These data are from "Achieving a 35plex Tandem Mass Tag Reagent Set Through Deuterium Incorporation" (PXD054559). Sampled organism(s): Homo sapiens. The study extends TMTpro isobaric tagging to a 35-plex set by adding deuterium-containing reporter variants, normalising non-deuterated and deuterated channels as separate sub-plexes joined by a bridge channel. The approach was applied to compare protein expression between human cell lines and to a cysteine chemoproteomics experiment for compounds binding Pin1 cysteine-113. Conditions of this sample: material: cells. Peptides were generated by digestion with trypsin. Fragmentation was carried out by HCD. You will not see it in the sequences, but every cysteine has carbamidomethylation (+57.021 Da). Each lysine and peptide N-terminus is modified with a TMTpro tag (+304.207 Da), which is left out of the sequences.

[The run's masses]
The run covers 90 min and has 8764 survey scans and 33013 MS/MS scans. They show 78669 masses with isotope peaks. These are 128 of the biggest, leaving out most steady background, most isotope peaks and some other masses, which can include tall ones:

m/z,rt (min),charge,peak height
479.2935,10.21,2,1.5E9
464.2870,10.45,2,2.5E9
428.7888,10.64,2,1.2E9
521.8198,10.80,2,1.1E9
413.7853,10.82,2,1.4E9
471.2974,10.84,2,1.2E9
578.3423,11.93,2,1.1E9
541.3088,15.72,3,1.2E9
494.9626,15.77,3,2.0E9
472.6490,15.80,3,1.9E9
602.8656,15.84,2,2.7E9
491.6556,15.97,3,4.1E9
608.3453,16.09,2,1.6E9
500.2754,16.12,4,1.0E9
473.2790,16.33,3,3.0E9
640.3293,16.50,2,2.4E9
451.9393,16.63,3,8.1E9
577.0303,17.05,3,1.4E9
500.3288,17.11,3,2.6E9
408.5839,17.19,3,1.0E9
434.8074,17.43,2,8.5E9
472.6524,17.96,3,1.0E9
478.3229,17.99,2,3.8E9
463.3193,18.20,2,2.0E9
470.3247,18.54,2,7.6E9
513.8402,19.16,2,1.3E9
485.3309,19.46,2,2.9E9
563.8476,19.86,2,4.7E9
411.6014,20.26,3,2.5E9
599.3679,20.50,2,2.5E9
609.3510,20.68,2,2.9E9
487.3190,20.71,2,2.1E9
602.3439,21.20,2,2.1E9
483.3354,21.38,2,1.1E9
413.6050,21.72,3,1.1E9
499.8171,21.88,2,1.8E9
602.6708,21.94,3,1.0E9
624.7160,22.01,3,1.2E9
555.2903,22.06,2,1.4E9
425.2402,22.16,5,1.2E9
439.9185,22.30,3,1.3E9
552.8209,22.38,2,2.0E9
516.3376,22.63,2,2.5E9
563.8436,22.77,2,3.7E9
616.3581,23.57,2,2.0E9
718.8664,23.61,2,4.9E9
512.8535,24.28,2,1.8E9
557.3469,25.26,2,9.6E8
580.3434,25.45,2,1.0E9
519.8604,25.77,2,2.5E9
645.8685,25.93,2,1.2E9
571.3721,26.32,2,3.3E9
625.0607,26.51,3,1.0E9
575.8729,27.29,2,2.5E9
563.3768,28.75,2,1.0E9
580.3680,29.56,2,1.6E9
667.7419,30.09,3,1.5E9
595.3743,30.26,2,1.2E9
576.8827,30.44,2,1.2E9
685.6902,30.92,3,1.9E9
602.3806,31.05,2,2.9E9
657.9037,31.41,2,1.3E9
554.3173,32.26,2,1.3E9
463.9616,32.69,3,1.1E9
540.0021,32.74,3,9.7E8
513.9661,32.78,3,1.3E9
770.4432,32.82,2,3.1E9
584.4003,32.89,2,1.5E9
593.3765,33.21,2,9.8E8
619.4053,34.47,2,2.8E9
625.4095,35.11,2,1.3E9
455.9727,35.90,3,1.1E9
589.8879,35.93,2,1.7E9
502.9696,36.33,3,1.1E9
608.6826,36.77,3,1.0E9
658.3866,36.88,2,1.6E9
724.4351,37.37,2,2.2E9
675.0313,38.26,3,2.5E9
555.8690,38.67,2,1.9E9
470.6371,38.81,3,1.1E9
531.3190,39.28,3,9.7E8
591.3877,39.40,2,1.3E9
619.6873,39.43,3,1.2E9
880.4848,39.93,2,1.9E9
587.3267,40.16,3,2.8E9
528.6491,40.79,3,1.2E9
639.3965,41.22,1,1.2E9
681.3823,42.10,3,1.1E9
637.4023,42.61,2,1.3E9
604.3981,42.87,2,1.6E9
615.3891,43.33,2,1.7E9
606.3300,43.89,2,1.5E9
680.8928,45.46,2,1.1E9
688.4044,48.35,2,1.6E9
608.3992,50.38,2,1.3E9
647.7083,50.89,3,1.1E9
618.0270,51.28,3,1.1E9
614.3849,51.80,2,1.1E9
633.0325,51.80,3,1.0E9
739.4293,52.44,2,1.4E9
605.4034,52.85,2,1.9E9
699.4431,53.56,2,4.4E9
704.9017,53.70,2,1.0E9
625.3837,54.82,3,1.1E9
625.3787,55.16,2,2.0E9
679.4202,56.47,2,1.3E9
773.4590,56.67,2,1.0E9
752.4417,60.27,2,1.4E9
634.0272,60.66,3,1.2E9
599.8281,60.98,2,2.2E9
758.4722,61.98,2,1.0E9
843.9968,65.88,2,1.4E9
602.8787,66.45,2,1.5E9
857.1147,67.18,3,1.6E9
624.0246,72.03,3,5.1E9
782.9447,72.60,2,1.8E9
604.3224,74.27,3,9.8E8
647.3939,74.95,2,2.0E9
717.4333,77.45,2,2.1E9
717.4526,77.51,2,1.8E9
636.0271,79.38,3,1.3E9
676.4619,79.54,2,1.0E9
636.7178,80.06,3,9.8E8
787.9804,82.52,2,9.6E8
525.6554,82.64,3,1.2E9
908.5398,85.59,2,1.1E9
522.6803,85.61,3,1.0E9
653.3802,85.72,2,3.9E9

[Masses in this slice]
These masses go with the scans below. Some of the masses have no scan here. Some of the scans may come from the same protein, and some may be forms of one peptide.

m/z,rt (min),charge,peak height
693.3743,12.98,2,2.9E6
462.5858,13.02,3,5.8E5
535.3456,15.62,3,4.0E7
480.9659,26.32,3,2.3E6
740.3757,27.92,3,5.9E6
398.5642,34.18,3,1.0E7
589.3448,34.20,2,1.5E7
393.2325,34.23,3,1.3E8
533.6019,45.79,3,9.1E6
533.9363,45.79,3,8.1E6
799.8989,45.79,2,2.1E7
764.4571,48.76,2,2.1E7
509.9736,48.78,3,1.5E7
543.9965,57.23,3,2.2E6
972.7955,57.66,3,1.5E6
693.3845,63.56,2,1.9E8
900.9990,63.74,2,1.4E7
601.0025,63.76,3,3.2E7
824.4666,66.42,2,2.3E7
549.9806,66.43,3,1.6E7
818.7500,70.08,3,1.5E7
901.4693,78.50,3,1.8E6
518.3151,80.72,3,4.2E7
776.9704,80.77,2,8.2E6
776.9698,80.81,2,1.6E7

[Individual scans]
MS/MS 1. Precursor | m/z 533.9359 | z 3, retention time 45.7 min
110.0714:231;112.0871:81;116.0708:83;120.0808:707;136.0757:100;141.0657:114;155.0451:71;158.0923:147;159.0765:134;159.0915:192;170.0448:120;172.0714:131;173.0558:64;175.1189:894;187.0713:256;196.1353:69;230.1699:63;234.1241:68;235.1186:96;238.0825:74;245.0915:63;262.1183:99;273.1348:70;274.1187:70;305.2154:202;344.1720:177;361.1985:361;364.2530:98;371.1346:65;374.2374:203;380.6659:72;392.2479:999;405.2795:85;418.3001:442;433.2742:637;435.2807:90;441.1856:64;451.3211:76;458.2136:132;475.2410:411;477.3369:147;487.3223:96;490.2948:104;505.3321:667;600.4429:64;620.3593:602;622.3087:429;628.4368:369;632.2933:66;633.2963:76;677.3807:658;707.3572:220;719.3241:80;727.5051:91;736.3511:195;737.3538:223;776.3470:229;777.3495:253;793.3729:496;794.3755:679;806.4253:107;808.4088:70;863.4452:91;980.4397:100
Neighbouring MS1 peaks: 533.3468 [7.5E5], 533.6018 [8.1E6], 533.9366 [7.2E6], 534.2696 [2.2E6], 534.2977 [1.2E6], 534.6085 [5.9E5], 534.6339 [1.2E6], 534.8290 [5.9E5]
Peptide: SLDGEGNFNWR via the M+1 peak
Confidence: near certain, 99%
Next best: -
Source protein: Myoferlin (MYOF, Q9NZM1)
Annotated peaks:
110.0714:231 "?";112.0871:81 "immonium R-NH3";116.0708:83 "?";120.0808:707 "immonium F";136.0757:100 "?";141.0657:114 "?";155.0451:71 "?";158.0923:147 "y_1-NH3";159.0765:134 "GE-CO internal";159.0915:192 "immonium W";170.0448:120 "?";172.0714:131 "GN internal";173.0558:64 "DG internal";175.1189:894 "y_1";187.0713:256 "GE internal";196.1353:69 "?";230.1699:63 "?";234.1241:68 "NF-CO internal";235.1186:96 "?";238.0825:74 "?";245.0915:63 "?";262.1183:99 "NF internal";273.1348:70 "?";274.1187:70 "?";305.2154:202 "intact tag";344.1720:177 "y_2-NH3";361.1985:361 "y_2";364.2530:98 "a_1";371.1346:65 "?";374.2374:203 "?";380.6659:72 "?";392.2479:999 "b_1";405.2795:85 "?";418.3001:442 "?";433.2742:637 "?";435.2807:90 "?";441.1856:64 "?";451.3211:76 "?";458.2136:132 "y_3-NH3";475.2410:411 "y_3";477.3369:147 "a_2";487.3223:96 "b_2-H2O";490.2948:104 "?";505.3321:667 "b_2";600.4429:64 "?";620.3593:602 "b_3";622.3087:429 "y_4";628.4368:369 "?";632.2933:66 "?";633.2963:76 "?";677.3807:658 "b_4";707.3572:220 "?";719.3241:80 "y_5-NH3";727.5051:91 "?";736.3511:195 "y_5";737.3538:223 "y_5 iso1";776.3470:229 "y_6-NH3";777.3495:253 "y_6-NH3 iso1";793.3729:496 "y_6";794.3755:679 "y_6 iso1";806.4253:107 "b_5";808.4088:70 "?";863.4452:91 "b_6";980.4397:100 "?"

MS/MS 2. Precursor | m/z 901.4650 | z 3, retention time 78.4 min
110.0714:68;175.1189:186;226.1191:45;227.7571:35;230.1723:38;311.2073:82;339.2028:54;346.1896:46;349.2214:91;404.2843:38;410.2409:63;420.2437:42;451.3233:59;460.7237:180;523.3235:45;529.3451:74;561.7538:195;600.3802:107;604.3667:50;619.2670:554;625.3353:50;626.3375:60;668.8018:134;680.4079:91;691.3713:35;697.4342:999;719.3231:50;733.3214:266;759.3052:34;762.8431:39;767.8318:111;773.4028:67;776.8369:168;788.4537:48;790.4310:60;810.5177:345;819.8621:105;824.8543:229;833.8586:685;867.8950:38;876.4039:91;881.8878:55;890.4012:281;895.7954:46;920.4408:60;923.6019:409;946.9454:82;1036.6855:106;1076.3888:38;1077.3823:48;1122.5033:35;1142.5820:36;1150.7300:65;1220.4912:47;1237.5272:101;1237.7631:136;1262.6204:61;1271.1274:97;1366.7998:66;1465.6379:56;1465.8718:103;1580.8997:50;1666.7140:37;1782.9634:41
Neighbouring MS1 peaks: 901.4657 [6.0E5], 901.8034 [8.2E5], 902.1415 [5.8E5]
Peptide: DRDNDSDDVESNLLLPAGIALR
Confidence: very likely, 90%
Next best: -
Source protein: Myoferlin (MYOF, Q9NZM1)
Annotated peaks:
110.0714:68 "?";175.1189:186 "y_1";226.1191:45 "PAG internal";227.7571:35 "?";230.1723:38 "?";311.2073:82 "?";339.2028:54 "LPAG internal";346.1896:46 "b_3++";349.2214:91 "y_7++";404.2843:38 "?";410.2409:63 "PAGIA internal";420.2437:42 "b_1";451.3233:59 "?";460.7237:180 "b_5++";523.3235:45 "PAGIAL internal";529.3451:74 "y_5";561.7538:195 "b_7++";600.3802:107 "y_6";604.3667:50 "?";619.2670:554 "b_8++";625.3353:50 "?";626.3375:60 "?";668.8018:134 "b_9++";680.4079:91 "y_7-NH3";691.3713:35 "b_3";697.4342:999 "y_7";719.3231:50 "?";733.3214:266 "b_10++";759.3052:34 "?";762.8431:39 "?";767.8318:111 "b_11-H2O++";773.4028:67 "?";776.8369:168 "b_11++";788.4537:48 "?";790.4310:60 "?";810.5177:345 "y_8";819.8621:105 "?";824.8543:229 "b_12-H2O++";833.8586:685 "b_12++";867.8950:38 "?";876.4039:91 "?";881.8878:55 "b_13-NH3++";890.4012:281 "b_13++";895.7954:46 "p-NH3+++";920.4408:60 "b_5";923.6019:409 "y_9";946.9454:82 "b_14++";1036.6855:106 "y_10";1076.3888:38 "?";1077.3823:48 "?";1122.5033:35 "b_7";1142.5820:36 "?";1150.7300:65 "y_11";1220.4912:47 "b_8-NH3";1237.5272:101 "b_8";1237.7631:136 "y_12";1262.6204:61 "?";1271.1274:97 "?";1366.7998:66 "y_13";1465.6379:56 "b_10";1465.8718:103 "y_14";1580.8997:50 "y_15";1666.7140:37 "b_12";1782.9634:41 "y_17"

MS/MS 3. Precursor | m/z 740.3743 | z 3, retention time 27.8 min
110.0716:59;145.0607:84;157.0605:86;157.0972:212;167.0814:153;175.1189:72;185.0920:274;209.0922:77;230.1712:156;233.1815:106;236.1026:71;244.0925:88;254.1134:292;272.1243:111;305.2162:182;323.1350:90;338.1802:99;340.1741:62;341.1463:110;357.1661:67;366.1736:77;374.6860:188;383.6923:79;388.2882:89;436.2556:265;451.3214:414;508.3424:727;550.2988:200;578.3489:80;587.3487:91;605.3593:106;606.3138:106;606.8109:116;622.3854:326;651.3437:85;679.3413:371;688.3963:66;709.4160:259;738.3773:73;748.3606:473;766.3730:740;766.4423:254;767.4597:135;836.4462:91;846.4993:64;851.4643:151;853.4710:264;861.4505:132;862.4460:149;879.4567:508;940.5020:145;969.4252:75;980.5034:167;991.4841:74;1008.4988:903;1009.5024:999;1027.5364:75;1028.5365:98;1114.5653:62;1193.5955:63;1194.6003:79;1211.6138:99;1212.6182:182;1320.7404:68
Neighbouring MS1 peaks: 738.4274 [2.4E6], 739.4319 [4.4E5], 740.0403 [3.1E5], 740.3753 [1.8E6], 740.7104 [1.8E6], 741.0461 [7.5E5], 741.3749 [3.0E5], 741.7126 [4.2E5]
Peptide: MNESLEPSSSSGSNGK
Confidence: near certain, 99%
Next best: -
Source protein: Ras-related protein Rab-3D (RAB3D, O95716)
Annotated peaks:
110.0716:59 "?";145.0607:84 "SG internal";157.0605:86 "?";157.0972:212 "PS-CO internal";167.0814:153 "PS-H2O internal";175.1189:72 "?";185.0920:274 "PS internal";209.0922:77 "?";230.1712:156 "?";233.1815:106 "?";236.1026:71 "?";244.0925:88 "NE internal";254.1134:292 "PSS-H2O internal";272.1243:111 "PSS internal";305.2162:182 "intact tag";323.1350:90 "?";338.1802:99 "?";340.1741:62 "?";341.1463:110 "?";357.1661:67 "?";366.1736:77 "?";374.6860:188 "?";383.6923:79 "?";388.2882:89 "?";436.2556:265 "b_1";451.3214:414 "y_1";508.3424:727 "y_2";550.2988:200 "b_2";578.3489:80 "?";587.3487:91 "?";605.3593:106 "y_3-NH3";606.3138:106 "y_10++";606.8109:116 "y_10++ iso1";622.3854:326 "y_3";651.3437:85 "a_3";679.3413:371 "b_3";688.3963:66 "?";709.4160:259 "y_4";738.3773:73 "a_4";748.3606:473 "b_4-H2O";766.3730:740 "b_4";766.4423:254 "y_5";767.4597:135 "?";836.4462:91 "y_6-NH3";846.4993:64 "?";851.4643:151 "a_5";853.4710:264 "y_6";861.4505:132 "b_5-H2O";862.4460:149 "?";879.4567:508 "b_5";940.5020:145 "y_7";969.4252:75 "?";980.5034:167 "a_6";991.4841:74 "?";1008.4988:903 "b_6";1009.5024:999 "b_6 iso1";1027.5364:75 "y_8";1028.5365:98 "?";1114.5653:62 "y_9";1193.5955:63 "?";1194.6003:79 "y_10-NH3";1211.6138:99 "y_10";1212.6182:182 "?";1320.7404:68 "?"

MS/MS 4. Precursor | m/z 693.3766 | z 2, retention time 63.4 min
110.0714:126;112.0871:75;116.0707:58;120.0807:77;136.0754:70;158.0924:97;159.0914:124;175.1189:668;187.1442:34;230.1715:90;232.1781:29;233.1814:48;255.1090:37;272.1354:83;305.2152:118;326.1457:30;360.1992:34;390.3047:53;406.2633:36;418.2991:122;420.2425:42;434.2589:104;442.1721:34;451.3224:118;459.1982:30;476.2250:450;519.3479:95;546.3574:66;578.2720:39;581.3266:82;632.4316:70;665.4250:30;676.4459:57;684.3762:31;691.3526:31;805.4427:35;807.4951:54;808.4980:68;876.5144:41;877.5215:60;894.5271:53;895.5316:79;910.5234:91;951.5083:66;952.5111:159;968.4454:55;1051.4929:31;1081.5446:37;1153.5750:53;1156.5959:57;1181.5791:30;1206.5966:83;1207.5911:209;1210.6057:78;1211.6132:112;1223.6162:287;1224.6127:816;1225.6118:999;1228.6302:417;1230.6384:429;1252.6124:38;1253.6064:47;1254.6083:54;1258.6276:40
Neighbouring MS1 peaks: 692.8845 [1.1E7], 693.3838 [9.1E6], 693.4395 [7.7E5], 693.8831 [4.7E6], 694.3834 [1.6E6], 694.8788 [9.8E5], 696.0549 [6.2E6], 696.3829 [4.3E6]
Peptide: LTIYDWDR
Confidence: near certain, 98%
Next best: -
Source protein: Myoferlin (MYOF, Q9NZM1)
Annotated peaks:
110.0714:126 "?";112.0871:75 "immonium R-NH3";116.0707:58 "?";120.0807:77 "?";136.0754:70 "immonium Y";158.0924:97 "y_1-NH3";159.0914:124 "immonium W";175.1189:668 "y_1";187.1442:34 "?";230.1715:90 "?";232.1781:29 "?";233.1814:48 "?";255.1090:37 "?";272.1354:83 "y_2-H2O";305.2152:118 "intact tag";326.1457:30 "?";360.1992:34 "?";390.3047:53 "a_1";406.2633:36 "?";418.2991:122 "b_1";420.2425:42 "?";434.2589:104 "?";442.1721:34 "?";451.3224:118 "?";459.1982:30 "y_3-NH3";476.2250:450 "y_3";519.3479:95 "b_2";546.3574:66 "?";578.2720:39 "?";581.3266:82 "?";632.4316:70 "b_3";665.4250:30 "?";676.4459:57 "?";684.3762:31 "p-H2O++";691.3526:31 "?";805.4427:35 "?";807.4951:54 "?";808.4980:68 "?";876.5144:41 "?";877.5215:60 "?";894.5271:53 "?";895.5316:79 "?";910.5234:91 "b_5";951.5083:66 "?";952.5111:159 "?";968.4454:55 "y_7";1051.4929:31 "?";1081.5446:37 "?";1153.5750:53 "?";1156.5959:57 "?";1181.5791:30 "?";1206.5966:83 "?";1207.5911:209 "?";1210.6057:78 "?";1211.6132:112 "b_7";1223.6162:287 "?";1224.6127:816 "?";1225.6118:999 "?";1228.6302:417 "?";1230.6384:429 "?";1252.6124:38 "?";1253.6064:47 "?";1254.6083:54 "?";1258.6276:40 "?"

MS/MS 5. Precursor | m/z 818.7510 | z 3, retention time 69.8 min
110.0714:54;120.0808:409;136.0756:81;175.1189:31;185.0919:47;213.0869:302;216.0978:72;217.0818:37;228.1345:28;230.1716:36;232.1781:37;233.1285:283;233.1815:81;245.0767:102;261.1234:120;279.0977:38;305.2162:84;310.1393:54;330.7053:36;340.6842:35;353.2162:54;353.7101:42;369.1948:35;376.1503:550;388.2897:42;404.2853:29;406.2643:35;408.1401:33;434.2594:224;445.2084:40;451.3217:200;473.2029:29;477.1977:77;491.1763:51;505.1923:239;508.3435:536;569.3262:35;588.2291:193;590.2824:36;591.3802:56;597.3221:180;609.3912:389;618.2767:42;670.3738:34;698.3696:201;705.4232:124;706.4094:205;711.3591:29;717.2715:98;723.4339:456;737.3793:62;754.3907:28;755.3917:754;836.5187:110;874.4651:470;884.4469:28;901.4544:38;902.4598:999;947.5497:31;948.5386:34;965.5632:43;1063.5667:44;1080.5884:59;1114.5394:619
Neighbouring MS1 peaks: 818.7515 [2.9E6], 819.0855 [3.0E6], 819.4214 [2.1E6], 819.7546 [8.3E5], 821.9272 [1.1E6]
Peptide: EYTGFPDPYDELNTGK
Confidence: near certain, 99%
Next best: -
Source protein: Myoferlin (MYOF, Q9NZM1)
Annotated peaks:
110.0714:54 "?";120.0808:409 "immonium F";136.0756:81 "immonium Y";175.1189:31 "?";185.0919:47 "PD-CO internal";213.0869:302 "PD internal";216.0978:72 "NT internal";217.0818:37 "DE-CO internal";228.1345:28 "LN internal";230.1716:36 "?";232.1781:37 "?";233.1285:283 "PY-CO internal";233.1815:81 "?";245.0767:102 "DE internal";261.1234:120 "PY internal";279.0977:38 "YD internal";305.2162:84 "intact tag";310.1393:54 "PDP internal";330.7053:36 "?";340.6842:35 "?";353.2162:54 "y_4-H2O++";353.7101:42 "y_4-NH3++";369.1948:35 "?";376.1503:550 "DPY internal";388.2897:42 "?";404.2853:29 "?";406.2643:35 "a_1";408.1401:33 "YDE internal";434.2594:224 "b_1";445.2084:40 "?";451.3217:200 "y_1";473.2029:29 "PDPY internal";477.1977:77 "?";491.1763:51 "DPYD internal";505.1923:239 "PYDE internal";508.3435:536 "y_2";569.3262:35 "a_2";588.2291:193 "PDPYD internal";590.2824:36 "?";591.3802:56 "y_3-H2O";597.3221:180 "b_2";609.3912:389 "y_3";618.2767:42 "PYDEL internal";670.3738:34 "a_3";698.3696:201 "b_3";705.4232:124 "y_4-H2O";706.4094:205 "y_4-NH3";711.3591:29 "?";717.2715:98 "PDPYDE internal";723.4339:456 "y_4";737.3793:62 "b_4-H2O";754.3907:28 "?";755.3917:754 "b_4";836.5187:110 "y_5";874.4651:470 "a_5";884.4469:28 "b_5-H2O";901.4544:38 "?";902.4598:999 "b_5";947.5497:31 "y_6-H2O";948.5386:34 "y_6-NH3";965.5632:43 "y_6";1063.5667:44 "y_7-NH3";1080.5884:59 "y_7";1114.5394:619 "b_7"

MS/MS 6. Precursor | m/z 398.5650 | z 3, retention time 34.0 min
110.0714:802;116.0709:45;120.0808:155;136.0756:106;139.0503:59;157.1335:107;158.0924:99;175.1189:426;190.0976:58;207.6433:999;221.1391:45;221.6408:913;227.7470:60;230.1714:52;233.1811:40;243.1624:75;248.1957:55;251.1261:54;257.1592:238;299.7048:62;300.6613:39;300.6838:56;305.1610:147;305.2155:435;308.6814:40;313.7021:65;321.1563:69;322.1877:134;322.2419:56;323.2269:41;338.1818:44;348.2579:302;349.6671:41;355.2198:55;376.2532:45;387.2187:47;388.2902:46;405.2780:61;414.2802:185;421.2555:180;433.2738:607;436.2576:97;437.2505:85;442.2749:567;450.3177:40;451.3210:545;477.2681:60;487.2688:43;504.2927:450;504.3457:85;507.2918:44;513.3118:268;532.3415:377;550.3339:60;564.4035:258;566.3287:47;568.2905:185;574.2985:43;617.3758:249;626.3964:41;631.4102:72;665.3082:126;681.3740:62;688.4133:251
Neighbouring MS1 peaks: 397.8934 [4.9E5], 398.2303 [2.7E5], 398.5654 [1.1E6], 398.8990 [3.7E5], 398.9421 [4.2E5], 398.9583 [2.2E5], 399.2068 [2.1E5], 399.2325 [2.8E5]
Peptide: HALM[Oxidation]VFR
Confidence: near certain, 99%
Next best: -
Source protein: Sphingomyelin phosphodiesterase 4 (SMPD4, Q9NXE4)
Annotated peaks:
110.0714:802 "immonium H";116.0709:45 "?";120.0808:155 "immonium F";136.0756:106 "?";139.0503:59 "?";157.1335:107 "?";158.0924:99 "y_1-NH3";175.1189:426 "y_1";190.0976:58 "?";207.6433:999 "?";221.1391:45 "?";221.6408:913 "b_1++";227.7470:60 "?";230.1714:52 "?";233.1811:40 "?";243.1624:75 "?";248.1957:55 "?";251.1261:54 "?";257.1592:238 "b_2++";299.7048:62 "?";300.6613:39 "?";300.6838:56 "?";305.1610:147 "y_2-NH3";305.2155:435 "intact tag";308.6814:40 "?";313.7021:65 "b_3++";321.1563:69 "?";322.1877:134 "y_2";322.2419:56 "?";323.2269:41 "?";338.1818:44 "?";348.2579:302 "?";349.6671:41 "?";355.2198:55 "?";376.2532:45 "?";387.2187:47 "b_4++";388.2902:46 "?";405.2780:61 "?";414.2802:185 "a_1";421.2555:180 "y_3";433.2738:607 "?";436.2576:97 "?";437.2505:85 "?";442.2749:567 "b_1";450.3177:40 "?";451.3210:545 "?";477.2681:60 "?";487.2688:43 "?";504.2927:450 "y_4-CH4SO";504.3457:85 "?";507.2918:44 "?";513.3118:268 "b_2";532.3415:377 "?";550.3339:60 "?";564.4035:258 "?";566.3287:47 "?";568.2905:185 "y_4";574.2985:43 "?";617.3758:249 "y_5-CH4SO";626.3964:41 "b_3";631.4102:72 "?";665.3082:126 "?";681.3740:62 "y_5";688.4133:251 "y_6-CH4SO"

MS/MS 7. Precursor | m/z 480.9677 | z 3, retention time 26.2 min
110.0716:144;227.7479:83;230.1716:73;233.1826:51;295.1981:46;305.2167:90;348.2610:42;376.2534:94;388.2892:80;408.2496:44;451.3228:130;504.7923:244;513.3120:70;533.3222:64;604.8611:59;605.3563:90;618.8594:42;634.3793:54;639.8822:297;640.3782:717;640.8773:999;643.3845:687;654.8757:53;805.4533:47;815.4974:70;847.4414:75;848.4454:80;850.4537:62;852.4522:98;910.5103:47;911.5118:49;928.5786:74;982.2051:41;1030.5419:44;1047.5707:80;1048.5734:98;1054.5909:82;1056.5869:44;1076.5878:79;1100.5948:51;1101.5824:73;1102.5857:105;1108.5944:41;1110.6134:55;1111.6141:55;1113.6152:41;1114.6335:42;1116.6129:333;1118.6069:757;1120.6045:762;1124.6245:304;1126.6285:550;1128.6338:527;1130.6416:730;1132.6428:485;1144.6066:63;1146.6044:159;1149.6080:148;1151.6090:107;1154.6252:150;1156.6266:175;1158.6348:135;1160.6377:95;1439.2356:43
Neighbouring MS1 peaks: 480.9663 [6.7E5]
Peptide: none found

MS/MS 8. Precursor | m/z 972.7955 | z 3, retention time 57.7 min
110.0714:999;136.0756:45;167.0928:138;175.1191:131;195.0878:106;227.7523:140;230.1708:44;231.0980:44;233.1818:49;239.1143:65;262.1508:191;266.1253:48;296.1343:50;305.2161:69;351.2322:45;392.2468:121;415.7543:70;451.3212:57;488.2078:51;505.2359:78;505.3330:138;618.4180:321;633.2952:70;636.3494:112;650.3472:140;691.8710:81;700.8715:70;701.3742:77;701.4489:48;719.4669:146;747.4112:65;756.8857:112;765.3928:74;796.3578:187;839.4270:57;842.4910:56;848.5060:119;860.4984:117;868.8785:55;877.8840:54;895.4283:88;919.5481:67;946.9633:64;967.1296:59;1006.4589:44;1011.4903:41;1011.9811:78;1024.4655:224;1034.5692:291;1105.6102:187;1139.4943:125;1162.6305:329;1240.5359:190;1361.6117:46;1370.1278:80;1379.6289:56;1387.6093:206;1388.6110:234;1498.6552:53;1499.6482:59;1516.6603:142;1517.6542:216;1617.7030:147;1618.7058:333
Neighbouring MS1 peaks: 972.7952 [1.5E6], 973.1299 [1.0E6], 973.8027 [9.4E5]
Peptide: SLLTEADAGHTEFTDEVYQNESR
Confidence: near certain, 99%
Next best: -
Source protein: Myoferlin (MYOF, Q9NZM1)
Annotated peaks:
110.0714:999 "immonium H";136.0756:45 "immonium Y";167.0928:138 "GH-CO internal";175.1191:131 "y_1";195.0878:106 "GH internal";227.7523:140 "?";230.1708:44 "?";231.0980:44 "TE internal";233.1818:49 "?";239.1143:65 "HT internal";262.1508:191 "y_2";266.1253:48 "AGH internal";296.1343:50 "GHT internal";305.2161:69 "intact tag";351.2322:45 "?";392.2468:121 "b_1";415.7543:70 "?";451.3212:57 "?";488.2078:51 "y_4-NH3";505.2359:78 "y_4";505.3330:138 "b_2";618.4180:321 "b_3";633.2952:70 "y_5";636.3494:112 "?";650.3472:140 "b_10++";691.8710:81 "b_11-H2O++";700.8715:70 "b_11++";701.3742:77 "b_11++ iso1";701.4489:48 "b_4-H2O";719.4669:146 "b_4";747.4112:65 "?";756.8857:112 "?";765.3928:74 "b_12++";796.3578:187 "y_6";839.4270:57 "?";842.4910:56 "?";848.5060:119 "b_5";860.4984:117 "?";868.8785:55 "y_14-H2O++";877.8840:54 "y_14++";895.4283:88 "y_7";919.5481:67 "b_6";946.9633:64 "b_15++";967.1296:59 "p-NH3+++";1006.4589:44 "y_8-H2O";1011.4903:41 "b_16++";1011.9811:78 "?";1024.4655:224 "y_8";1034.5692:291 "b_7";1105.6102:187 "b_8";1139.4943:125 "y_9";1162.6305:329 "b_9";1240.5359:190 "y_10";1361.6117:46 "?";1370.1278:80 "?";1379.6289:56 "?";1387.6093:206 "y_11";1388.6110:234 "y_11 iso1";1498.6552:53 "y_12-H2O";1499.6482:59 "y_12-H2O iso1";1516.6603:142 "y_12";1517.6542:216 "y_12 iso1";1617.7030:147 "y_13";1618.7058:333 "?"

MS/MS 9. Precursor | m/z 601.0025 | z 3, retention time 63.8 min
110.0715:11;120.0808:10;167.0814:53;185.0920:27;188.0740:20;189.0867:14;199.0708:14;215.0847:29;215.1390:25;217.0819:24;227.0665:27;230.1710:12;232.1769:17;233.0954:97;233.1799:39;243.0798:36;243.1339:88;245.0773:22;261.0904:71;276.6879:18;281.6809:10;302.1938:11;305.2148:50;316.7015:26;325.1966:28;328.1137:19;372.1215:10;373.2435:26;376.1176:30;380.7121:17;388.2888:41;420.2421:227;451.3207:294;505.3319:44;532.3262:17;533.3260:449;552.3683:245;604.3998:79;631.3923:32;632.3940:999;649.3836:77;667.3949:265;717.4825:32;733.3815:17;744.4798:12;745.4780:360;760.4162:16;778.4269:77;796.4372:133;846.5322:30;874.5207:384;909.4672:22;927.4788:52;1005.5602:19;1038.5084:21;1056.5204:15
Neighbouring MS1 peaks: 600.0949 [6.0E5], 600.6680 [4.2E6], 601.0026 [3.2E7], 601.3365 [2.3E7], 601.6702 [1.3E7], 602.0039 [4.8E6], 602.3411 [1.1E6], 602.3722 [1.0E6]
Peptide: DIVIEMEDTK
Confidence: near certain, 99%
Next best: -
Source protein: Myoferlin (MYOF, Q9NZM1)
Annotated peaks:
110.0715:11 "?";120.0808:10 "?";167.0814:53 "?";185.0920:27 "?";188.0740:20 "?";189.0867:14 "DT-CO internal";199.0708:14 "DT-H2O internal";215.0847:29 "?";215.1390:25 "IE-CO internal";217.0819:24 "DT internal";227.0665:27 "ED-H2O internal";230.1710:12 "?";232.1769:17 "?";233.0954:97 "EM-CO internal";233.1799:39 "?";243.0798:36 "EM-H2O internal";243.1339:88 "IE internal";245.0773:22 "ED internal";261.0904:71 "EM internal";276.6879:18 "y_2++";281.6809:10 "?";302.1938:11 "?";305.2148:50 "intact tag";316.7015:26 "?";325.1966:28 "y_3-H2O++";328.1137:19 "?";372.1215:10 "?";373.2435:26 "?";376.1176:30 "MED internal";380.7121:17 "?";388.2888:41 "?";420.2421:227 "b_1";451.3207:294 "y_1";505.3319:44 "a_2";532.3262:17 "?";533.3260:449 "b_2";552.3683:245 "y_2";604.3998:79 "a_3";631.3923:32 "?";632.3940:999 "b_3";649.3836:77 "y_3-H2O";667.3949:265 "y_3";717.4825:32 "a_4";733.3815:17 "?";744.4798:12 "?";745.4780:360 "b_4";760.4162:16 "?";778.4269:77 "y_4-H2O";796.4372:133 "y_4";846.5322:30 "?";874.5207:384 "b_5";909.4672:22 "y_5-H2O";927.4788:52 "y_5";1005.5602:19 "b_6";1038.5084:21 "y_6-H2O";1056.5204:15 "y_6"

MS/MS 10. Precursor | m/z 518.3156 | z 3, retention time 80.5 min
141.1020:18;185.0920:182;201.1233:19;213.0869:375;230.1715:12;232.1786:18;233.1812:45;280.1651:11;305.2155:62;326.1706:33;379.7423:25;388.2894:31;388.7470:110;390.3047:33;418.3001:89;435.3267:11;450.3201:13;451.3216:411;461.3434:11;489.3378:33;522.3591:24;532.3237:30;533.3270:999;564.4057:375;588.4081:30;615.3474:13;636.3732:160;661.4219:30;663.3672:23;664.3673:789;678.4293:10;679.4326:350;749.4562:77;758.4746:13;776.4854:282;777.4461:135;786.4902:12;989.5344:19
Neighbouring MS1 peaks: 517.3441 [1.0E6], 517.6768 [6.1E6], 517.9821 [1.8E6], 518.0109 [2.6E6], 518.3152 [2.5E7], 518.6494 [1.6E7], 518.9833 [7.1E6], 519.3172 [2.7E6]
Peptide: LDMIPDLK
Confidence: near certain, 99%
Next best: -
Source protein: Myoferlin (MYOF, Q9NZM1)
Annotated peaks:
141.1020:18 "?";185.0920:182 "PD-CO internal";201.1233:19 "?";213.0869:375 "PD internal";230.1715:12 "?";232.1786:18 "?";233.1812:45 "?";280.1651:11 "?";305.2155:62 "intact tag";326.1706:33 "IPD internal";379.7423:25 "y_4-H2O++";388.2894:31 "?";388.7470:110 "y_4++";390.3047:33 "a_1";418.3001:89 "b_1";435.3267:11 "?";450.3201:13 "?";451.3216:411 "y_1";461.3434:11 "?";489.3378:33 "?";522.3591:24 "?";532.3237:30 "?";533.3270:999 "b_2";564.4057:375 "y_2";588.4081:30 "?";615.3474:13 "?";636.3732:160 "a_3";661.4219:30 "y_3-H2O";663.3672:23 "?";664.3673:789 "b_3";678.4293:10 "?";679.4326:350 "y_3";749.4562:77 "a_4";758.4746:13 "y_4-H2O";776.4854:282 "y_4";777.4461:135 "b_4";786.4902:12 "?";989.5344:19 "b_6"

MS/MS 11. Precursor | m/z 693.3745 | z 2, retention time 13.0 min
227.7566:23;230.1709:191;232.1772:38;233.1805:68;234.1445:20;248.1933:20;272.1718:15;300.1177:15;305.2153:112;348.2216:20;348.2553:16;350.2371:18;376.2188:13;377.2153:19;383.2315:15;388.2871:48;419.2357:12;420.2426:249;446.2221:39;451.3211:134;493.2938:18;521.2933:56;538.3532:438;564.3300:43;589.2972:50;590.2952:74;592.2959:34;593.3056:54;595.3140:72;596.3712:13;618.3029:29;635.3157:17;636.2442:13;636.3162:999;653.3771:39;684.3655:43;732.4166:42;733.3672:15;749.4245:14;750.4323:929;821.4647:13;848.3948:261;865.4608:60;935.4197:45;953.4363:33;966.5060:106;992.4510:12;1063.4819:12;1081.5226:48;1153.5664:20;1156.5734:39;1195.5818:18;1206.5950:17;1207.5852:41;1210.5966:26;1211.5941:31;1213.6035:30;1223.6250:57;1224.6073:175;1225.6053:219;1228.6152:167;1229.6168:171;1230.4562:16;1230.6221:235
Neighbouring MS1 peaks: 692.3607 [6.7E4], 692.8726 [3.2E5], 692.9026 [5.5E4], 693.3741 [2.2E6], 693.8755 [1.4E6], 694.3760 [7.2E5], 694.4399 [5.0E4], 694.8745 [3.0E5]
Peptide: DTDPDSK
Confidence: near certain, 99%
Next best: -
Source protein: Septin-6 (SEPTIN6, Q14141) (or a close relative)
Annotated peaks:
227.7566:23 "?";230.1709:191 "?";232.1772:38 "?";233.1805:68 "?";234.1445:20 "?";248.1933:20 "?";272.1718:15 "?";300.1177:15 "PDS internal";305.2153:112 "intact tag";348.2216:20 "?";348.2553:16 "?";350.2371:18 "?";376.2188:13 "?";377.2153:19 "?";383.2315:15 "?";388.2871:48 "?";419.2357:12 "?";420.2426:249 "b_1";446.2221:39 "?";451.3211:134 "y_1";493.2938:18 "a_2";521.2933:56 "b_2";538.3532:438 "y_2";564.3300:43 "?";589.2972:50 "?";590.2952:74 "?";592.2959:34 "?";593.3056:54 "?";595.3140:72 "?";596.3712:13 "?";618.3029:29 "b_3-H2O";635.3157:17 "?";636.2442:13 "?";636.3162:999 "b_3";653.3771:39 "y_3";684.3655:43 "p-H2O++";732.4166:42 "y_4-H2O";733.3672:15 "b_4";749.4245:14 "?";750.4323:929 "y_4";821.4647:13 "?";848.3948:261 "b_5";865.4608:60 "y_5";935.4197:45 "b_6";953.4363:33 "?";966.5060:106 "y_6";992.4510:12 "?";1063.4819:12 "?";1081.5226:48 "?";1153.5664:20 "?";1156.5734:39 "?";1195.5818:18 "?";1206.5950:17 "?";1207.5852:41 "?";1210.5966:26 "?";1211.5941:31 "?";1213.6035:30 "?";1223.6250:57 "?";1224.6073:175 "?";1225.6053:219 "?";1228.6152:167 "?";1229.6168:171 "?";1230.4562:16 "?";1230.6221:235 "?"

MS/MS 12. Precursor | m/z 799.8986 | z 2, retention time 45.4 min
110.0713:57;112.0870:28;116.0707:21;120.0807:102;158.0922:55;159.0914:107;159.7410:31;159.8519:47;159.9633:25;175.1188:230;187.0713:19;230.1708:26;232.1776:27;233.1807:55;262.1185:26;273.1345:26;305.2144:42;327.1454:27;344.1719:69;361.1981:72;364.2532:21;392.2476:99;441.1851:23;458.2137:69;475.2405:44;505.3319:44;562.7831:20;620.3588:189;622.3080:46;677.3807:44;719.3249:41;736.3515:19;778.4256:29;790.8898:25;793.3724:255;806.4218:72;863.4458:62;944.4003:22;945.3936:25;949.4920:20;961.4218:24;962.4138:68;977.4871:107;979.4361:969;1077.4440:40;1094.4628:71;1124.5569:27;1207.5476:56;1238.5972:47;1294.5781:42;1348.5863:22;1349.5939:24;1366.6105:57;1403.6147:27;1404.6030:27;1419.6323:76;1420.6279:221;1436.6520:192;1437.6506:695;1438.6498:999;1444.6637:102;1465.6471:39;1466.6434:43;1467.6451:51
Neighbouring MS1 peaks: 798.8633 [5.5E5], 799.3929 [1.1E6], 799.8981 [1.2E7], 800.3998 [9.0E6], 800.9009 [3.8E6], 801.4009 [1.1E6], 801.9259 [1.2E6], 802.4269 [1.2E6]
Peptide: SLDGEGNFNWR
Confidence: near certain, 99%
Next best: -
Source protein: Myoferlin (MYOF, Q9NZM1)
Annotated peaks:
110.0713:57 "?";112.0870:28 "immonium R-NH3";116.0707:21 "?";120.0807:102 "immonium F";158.0922:55 "y_1-NH3";159.0914:107 "immonium W";159.7410:31 "?";159.8519:47 "?";159.9633:25 "?";175.1188:230 "y_1";187.0713:19 "GE internal";230.1708:26 "?";232.1776:27 "?";233.1807:55 "?";262.1185:26 "NF internal";273.1345:26 "?";305.2144:42 "intact tag";327.1454:27 "?";344.1719:69 "y_2-NH3";361.1981:72 "y_2";364.2532:21 "a_1";392.2476:99 "b_1";441.1851:23 "?";458.2137:69 "y_3-NH3";475.2405:44 "y_3";505.3319:44 "b_2";562.7831:20 "?";620.3588:189 "b_3";622.3080:46 "y_4";677.3807:44 "b_4";719.3249:41 "y_5-NH3";736.3515:19 "y_5";778.4256:29 "a_5";790.8898:25 "p-H2O++";793.3724:255 "y_6";806.4218:72 "b_5";863.4458:62 "b_6";944.4003:22 "?";945.3936:25 "?";949.4920:20 "a_7";961.4218:24 "y_8-H2O";962.4138:68 "y_8-NH3";977.4871:107 "b_7";979.4361:969 "y_8";1077.4440:40 "y_9-NH3";1094.4628:71 "y_9";1124.5569:27 "b_8";1207.5476:56 "y_10";1238.5972:47 "b_9";1294.5781:42 "?";1348.5863:22 "?";1349.5939:24 "?";1366.6105:57 "?";1403.6147:27 "?";1404.6030:27 "?";1419.6323:76 "?";1420.6279:221 "?";1436.6520:192 "?";1437.6506:695 "?";1438.6498:999 "?";1444.6637:102 "?";1465.6471:39 "?";1466.6434:43 "?";1467.6451:51 "?"

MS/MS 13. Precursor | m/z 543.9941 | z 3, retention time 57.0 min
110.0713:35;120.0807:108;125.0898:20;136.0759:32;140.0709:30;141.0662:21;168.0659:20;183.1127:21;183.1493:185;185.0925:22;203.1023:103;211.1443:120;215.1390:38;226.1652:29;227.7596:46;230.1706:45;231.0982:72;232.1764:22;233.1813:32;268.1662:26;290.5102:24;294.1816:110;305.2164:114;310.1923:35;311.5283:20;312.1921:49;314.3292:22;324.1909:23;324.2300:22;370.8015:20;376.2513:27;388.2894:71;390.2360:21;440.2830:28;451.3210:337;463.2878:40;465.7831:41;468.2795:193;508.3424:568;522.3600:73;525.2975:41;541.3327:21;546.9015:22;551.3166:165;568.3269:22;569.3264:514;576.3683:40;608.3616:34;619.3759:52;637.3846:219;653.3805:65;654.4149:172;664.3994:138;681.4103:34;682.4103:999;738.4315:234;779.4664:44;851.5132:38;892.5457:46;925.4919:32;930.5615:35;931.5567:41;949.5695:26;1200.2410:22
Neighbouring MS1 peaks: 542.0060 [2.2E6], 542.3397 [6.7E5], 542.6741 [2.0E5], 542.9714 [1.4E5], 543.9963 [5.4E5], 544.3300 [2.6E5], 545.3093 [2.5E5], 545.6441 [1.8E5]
Peptide: YTLPLTEGK
Confidence: near certain, 99%
Next best: -
Source protein: Myoferlin (MYOF, Q9NZM1)
Annotated peaks:
110.0713:35 "?";120.0807:108 "?";125.0898:20 "?";136.0759:32 "immonium Y";140.0709:30 "?";141.0662:21 "?";168.0659:20 "?";183.1127:21 "?";183.1493:185 "LP-CO internal";185.0925:22 "?";203.1023:103 "TE-CO internal";211.1443:120 "LP internal";215.1390:38 "TL internal";226.1652:29 "y_1++";227.7596:46 "?";230.1706:45 "?";231.0982:72 "TE internal";232.1764:22 "?";233.1813:32 "?";268.1662:26 "?";290.5102:24 "?";294.1816:110 "TLP-H2O internal";305.2164:114 "intact tag";310.1923:35 "y_3-H2O++";311.5283:20 "?";312.1921:49 "TLP internal";314.3292:22 "?";324.1909:23 "?";324.2300:22 "LPL internal";370.8015:20 "?";376.2513:27 "?";388.2894:71 "?";390.2360:21 "?";440.2830:28 "a_1";451.3210:337 "y_1";463.2878:40 "?";465.7831:41 "y_6-H2O++";468.2795:193 "b_1";508.3424:568 "y_2";522.3600:73 "?";525.2975:41 "?";541.3327:21 "a_2";546.9015:22 "?";551.3166:165 "b_2-H2O";568.3269:22 "?";569.3264:514 "b_2";576.3683:40 "?";608.3616:34 "?";619.3759:52 "y_3-H2O";637.3846:219 "y_3";653.3805:65 "?";654.4149:172 "a_3";664.3994:138 "b_3-H2O";681.4103:34 "?";682.4103:999 "b_3";738.4315:234 "y_4";779.4664:44 "b_4";851.5132:38 "y_5";892.5457:46 "b_5";925.4919:32 "?";930.5615:35 "y_6-H2O";931.5567:41 "y_6-H2O iso1";949.5695:26 "?";1200.2410:22 "?"

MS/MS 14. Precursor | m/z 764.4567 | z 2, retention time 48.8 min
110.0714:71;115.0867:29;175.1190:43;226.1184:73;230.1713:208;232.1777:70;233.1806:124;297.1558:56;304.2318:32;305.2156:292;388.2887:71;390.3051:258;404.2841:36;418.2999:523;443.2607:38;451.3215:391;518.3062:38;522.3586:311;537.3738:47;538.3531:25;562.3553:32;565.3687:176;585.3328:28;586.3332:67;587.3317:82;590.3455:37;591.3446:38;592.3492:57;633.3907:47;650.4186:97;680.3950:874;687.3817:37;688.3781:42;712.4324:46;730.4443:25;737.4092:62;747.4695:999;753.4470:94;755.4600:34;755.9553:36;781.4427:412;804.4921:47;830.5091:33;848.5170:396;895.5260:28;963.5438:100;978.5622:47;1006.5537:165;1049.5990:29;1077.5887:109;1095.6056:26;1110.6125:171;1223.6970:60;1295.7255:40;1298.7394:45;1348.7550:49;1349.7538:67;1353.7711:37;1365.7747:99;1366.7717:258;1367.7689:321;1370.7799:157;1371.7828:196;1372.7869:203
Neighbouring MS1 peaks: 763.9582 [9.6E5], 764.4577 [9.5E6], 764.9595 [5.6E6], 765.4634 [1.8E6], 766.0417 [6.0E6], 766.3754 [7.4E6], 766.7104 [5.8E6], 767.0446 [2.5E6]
Peptide: LFDTPQAK
Confidence: near certain, 99%
Next best: -
Source protein: TLC domain-containing protein 3A (TLCD3A, Q8TBR7)
Annotated peaks:
110.0714:71 "?";115.0867:29 "?";175.1190:43 "?";226.1184:73 "PQ internal";230.1713:208 "?";232.1777:70 "?";233.1806:124 "?";297.1558:56 "PQA internal";304.2318:32 "?";305.2156:292 "intact tag";388.2887:71 "?";390.3051:258 "a_1";404.2841:36 "?";418.2999:523 "b_1";443.2607:38 "?";451.3215:391 "y_1";518.3062:38 "?";522.3586:311 "y_2";537.3738:47 "a_2";538.3531:25 "?";562.3553:32 "?";565.3687:176 "b_2";585.3328:28 "?";586.3332:67 "?";587.3317:82 "?";590.3455:37 "?";591.3446:38 "?";592.3492:57 "?";633.3907:47 "y_3-NH3";650.4186:97 "y_3";680.3950:874 "b_3";687.3817:37 "?";688.3781:42 "?";712.4324:46 "?";730.4443:25 "y_4-NH3";737.4092:62 "?";747.4695:999 "y_4";753.4470:94 "a_4";755.4600:34 "?";755.9553:36 "?";781.4427:412 "b_4";804.4921:47 "?";830.5091:33 "y_5-H2O";848.5170:396 "y_5";895.5260:28 "?";963.5438:100 "y_6";978.5622:47 "a_6";1006.5537:165 "b_6";1049.5990:29 "a_7";1077.5887:109 "b_7";1095.6056:26 "?";1110.6125:171 "y_7";1223.6970:60 "?";1295.7255:40 "?";1298.7394:45 "?";1348.7550:49 "?";1349.7538:67 "?";1353.7711:37 "?";1365.7747:99 "?";1366.7717:258 "?";1367.7689:321 "?";1370.7799:157 "?";1371.7828:196 "?";1372.7869:203 "?"

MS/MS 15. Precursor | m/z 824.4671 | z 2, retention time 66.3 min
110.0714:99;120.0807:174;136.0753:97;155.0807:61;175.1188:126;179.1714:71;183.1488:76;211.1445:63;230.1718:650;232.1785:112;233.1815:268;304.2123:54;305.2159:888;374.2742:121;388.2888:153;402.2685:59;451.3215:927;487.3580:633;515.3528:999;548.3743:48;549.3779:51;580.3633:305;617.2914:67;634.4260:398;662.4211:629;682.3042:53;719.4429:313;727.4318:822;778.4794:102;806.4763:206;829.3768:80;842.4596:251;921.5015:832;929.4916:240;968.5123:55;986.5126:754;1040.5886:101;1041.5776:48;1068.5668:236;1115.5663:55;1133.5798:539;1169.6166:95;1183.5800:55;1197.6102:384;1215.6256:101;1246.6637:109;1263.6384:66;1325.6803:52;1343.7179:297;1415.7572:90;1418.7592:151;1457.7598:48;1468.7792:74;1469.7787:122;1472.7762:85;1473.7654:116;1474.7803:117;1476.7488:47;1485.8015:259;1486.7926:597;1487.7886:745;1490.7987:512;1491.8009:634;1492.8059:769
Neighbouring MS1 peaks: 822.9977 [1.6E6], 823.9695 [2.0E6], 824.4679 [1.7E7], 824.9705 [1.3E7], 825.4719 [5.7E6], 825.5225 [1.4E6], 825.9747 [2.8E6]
Peptide: PLFGSDFEK
Confidence: near certain, 99%
Next best: -
Source protein: Interferon regulatory factor 2-binding protein 1 (IRF2BP1, Q8IU81)
Annotated peaks:
110.0714:99 "?";120.0807:174 "immonium F";136.0753:97 "?";155.0807:61 "?";175.1188:126 "?";179.1714:71 "?";183.1488:76 "?";211.1445:63 "?";230.1718:650 "?";232.1785:112 "?";233.1815:268 "?";304.2123:54 "?";305.2159:888 "intact tag";374.2742:121 "a_1";388.2888:153 "?";402.2685:59 "b_1";451.3215:927 "y_1";487.3580:633 "a_2";515.3528:999 "b_2";548.3743:48 "?";549.3779:51 "?";580.3633:305 "y_2";617.2914:67 "?";634.4260:398 "a_3";662.4211:629 "b_3";682.3042:53 "?";719.4429:313 "b_4";727.4318:822 "y_3";778.4794:102 "a_5";806.4763:206 "b_5";829.3768:80 "?";842.4596:251 "y_4";921.5015:832 "b_6";929.4916:240 "y_5";968.5123:55 "?";986.5126:754 "y_6";1040.5886:101 "?";1041.5776:48 "?";1068.5668:236 "b_7";1115.5663:55 "y_7-H2O";1133.5798:539 "y_7";1169.6166:95 "a_8";1183.5800:55 "?";1197.6102:384 "b_8";1215.6256:101 "?";1246.6637:109 "y_8";1263.6384:66 "?";1325.6803:52 "?";1343.7179:297 "?";1415.7572:90 "?";1418.7592:151 "?";1457.7598:48 "?";1468.7792:74 "?";1469.7787:122 "?";1472.7762:85 "?";1473.7654:116 "?";1474.7803:117 "?";1476.7488:47 "?";1485.8015:259 "?";1486.7926:597 "?";1487.7886:745 "?";1490.7987:512 "?";1491.8009:634 "?";1492.8059:769 "?"

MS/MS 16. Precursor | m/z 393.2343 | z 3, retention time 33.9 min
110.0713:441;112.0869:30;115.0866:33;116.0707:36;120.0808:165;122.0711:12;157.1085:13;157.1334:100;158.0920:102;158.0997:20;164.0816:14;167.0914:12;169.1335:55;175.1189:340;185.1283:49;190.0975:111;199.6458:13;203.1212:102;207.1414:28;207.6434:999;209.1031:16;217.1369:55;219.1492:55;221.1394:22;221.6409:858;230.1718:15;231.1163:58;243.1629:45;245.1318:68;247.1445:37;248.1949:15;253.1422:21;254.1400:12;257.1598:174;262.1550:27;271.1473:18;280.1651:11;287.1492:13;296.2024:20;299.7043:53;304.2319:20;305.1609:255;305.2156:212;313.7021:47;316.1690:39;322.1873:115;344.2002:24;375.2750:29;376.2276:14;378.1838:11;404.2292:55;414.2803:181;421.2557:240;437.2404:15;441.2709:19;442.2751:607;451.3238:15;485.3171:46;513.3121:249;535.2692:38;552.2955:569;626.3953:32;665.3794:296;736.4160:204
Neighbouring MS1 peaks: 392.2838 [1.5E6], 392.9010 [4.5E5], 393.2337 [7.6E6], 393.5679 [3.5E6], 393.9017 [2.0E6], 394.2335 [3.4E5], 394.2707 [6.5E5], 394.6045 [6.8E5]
Against scan 6, the neutral mass is about 15.99 Da lighter. Recurring here: scan 6's b_1++, b_2, b_2++, b_3, b_3++, y_1, y_2 and y_3. Shifted by that mass: that scan's y_4 to 552.2955, y_5 to 665.3794.
Peptide: HALMVFR
Confidence: near certain, 99%
Next best: -
Source protein: Sphingomyelin phosphodiesterase 4 (SMPD4, Q9NXE4)
Annotated peaks:
110.0713:441 "immonium H";112.0869:30 "immonium R-NH3";115.0866:33 "?";116.0707:36 "?";120.0808:165 "immonium F";122.0711:12 "?";157.1085:13 "y_1-H2O";157.1334:100 "AL-CO internal";158.0920:102 "y_1-NH3";158.0997:20 "?";164.0816:14 "?";167.0914:12 "?";169.1335:55 "?";175.1189:340 "y_1";185.1283:49 "AL internal";190.0975:111 "?";199.6458:13 "?";203.1212:102 "MV-CO internal";207.1414:28 "?";207.6434:999 "?";209.1031:16 "?";217.1369:55 "LM-CO internal";219.1492:55 "VF-CO internal";221.1394:22 "?";221.6409:858 "b_1++";230.1718:15 "?";231.1163:58 "MV internal";243.1629:45 "?";245.1318:68 "LM internal";247.1445:37 "VF internal";248.1949:15 "?";253.1422:21 "?";254.1400:12 "?";257.1598:174 "b_2++";262.1550:27 "?";271.1473:18 "?";280.1651:11 "?";287.1492:13 "?";296.2024:20 "?";299.7043:53 "?";304.2319:20 "?";305.1609:255 "y_2-NH3";305.2156:212 "intact tag";313.7021:47 "b_3++";316.1690:39 "ALM internal";322.1873:115 "y_2";344.2002:24 "LMV internal";375.2750:29 "?";376.2276:14 "?";378.1838:11 "MVF internal";404.2292:55 "y_3-NH3";414.2803:181 "a_1";421.2557:240 "y_3";437.2404:15 "?";441.2709:19 "?";442.2751:607 "b_1";451.3238:15 "?";485.3171:46 "a_2";513.3121:249 "b_2";535.2692:38 "y_4-NH3";552.2955:569 "y_4";626.3953:32 "b_3";665.3794:296 "y_5";736.4160:204 "y_6"

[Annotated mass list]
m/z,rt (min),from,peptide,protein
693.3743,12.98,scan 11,DTDPDSK,SEPTIN6 (or a close relative)
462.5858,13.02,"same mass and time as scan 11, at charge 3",DTDPDSK,SEPTIN6 (or a close relative)
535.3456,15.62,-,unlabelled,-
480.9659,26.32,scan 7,unlabelled,-
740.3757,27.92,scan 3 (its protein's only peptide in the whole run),MNESLEPSSSSGSNGK,RAB3D (rests on one peptide)
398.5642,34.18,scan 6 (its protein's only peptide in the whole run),HALM[Oxidation]VFR,SMPD4 (rests on one peptide)
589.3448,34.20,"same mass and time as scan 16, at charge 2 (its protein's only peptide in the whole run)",HALMVFR,SMPD4 (rests on one peptide)
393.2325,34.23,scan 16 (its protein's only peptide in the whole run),HALMVFR,SMPD4 (rests on one peptide)
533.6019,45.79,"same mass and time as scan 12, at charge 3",SLDGEGNFNWR,MYOF
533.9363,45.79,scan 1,SLDGEGNFNWR via the M+1 peak,MYOF
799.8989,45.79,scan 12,SLDGEGNFNWR,MYOF
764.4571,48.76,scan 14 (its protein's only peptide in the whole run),LFDTPQAK,TLCD3A (rests on one peptide)
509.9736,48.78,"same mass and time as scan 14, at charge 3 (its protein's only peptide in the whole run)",LFDTPQAK,TLCD3A (rests on one peptide)
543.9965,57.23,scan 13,YTLPLTEGK,MYOF
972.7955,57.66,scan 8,SLLTEADAGHTEFTDEVYQNESR,MYOF
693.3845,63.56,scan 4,LTIYDWDR,MYOF
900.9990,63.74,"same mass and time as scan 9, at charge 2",DIVIEMEDTK,MYOF
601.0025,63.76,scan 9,DIVIEMEDTK,MYOF
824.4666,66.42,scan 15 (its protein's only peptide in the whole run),PLFGSDFEK,IRF2BP1 (rests on one peptide)
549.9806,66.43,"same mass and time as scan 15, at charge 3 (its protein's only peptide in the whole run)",PLFGSDFEK,IRF2BP1 (rests on one peptide)
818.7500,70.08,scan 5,EYTGFPDPYDELNTGK,MYOF
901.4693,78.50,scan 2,DRDNDSDDVESNLLLPAGIALR,MYOF
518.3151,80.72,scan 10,LDMIPDLK,MYOF
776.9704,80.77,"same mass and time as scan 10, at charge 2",LDMIPDLK,MYOF
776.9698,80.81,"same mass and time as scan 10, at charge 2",LDMIPDLK,MYOF

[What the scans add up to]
- Scans 1, 2, 4, 5, 8, 9, 10, 12 and 13: 8 peptides of Myoferlin (MYOF, Q9NZM1). These scans cover residues 335-356, 440-447, 512-527, 704-712, 918-940, 1427-1436, 1837-1847 and 1921-1928 of its 2061 residues.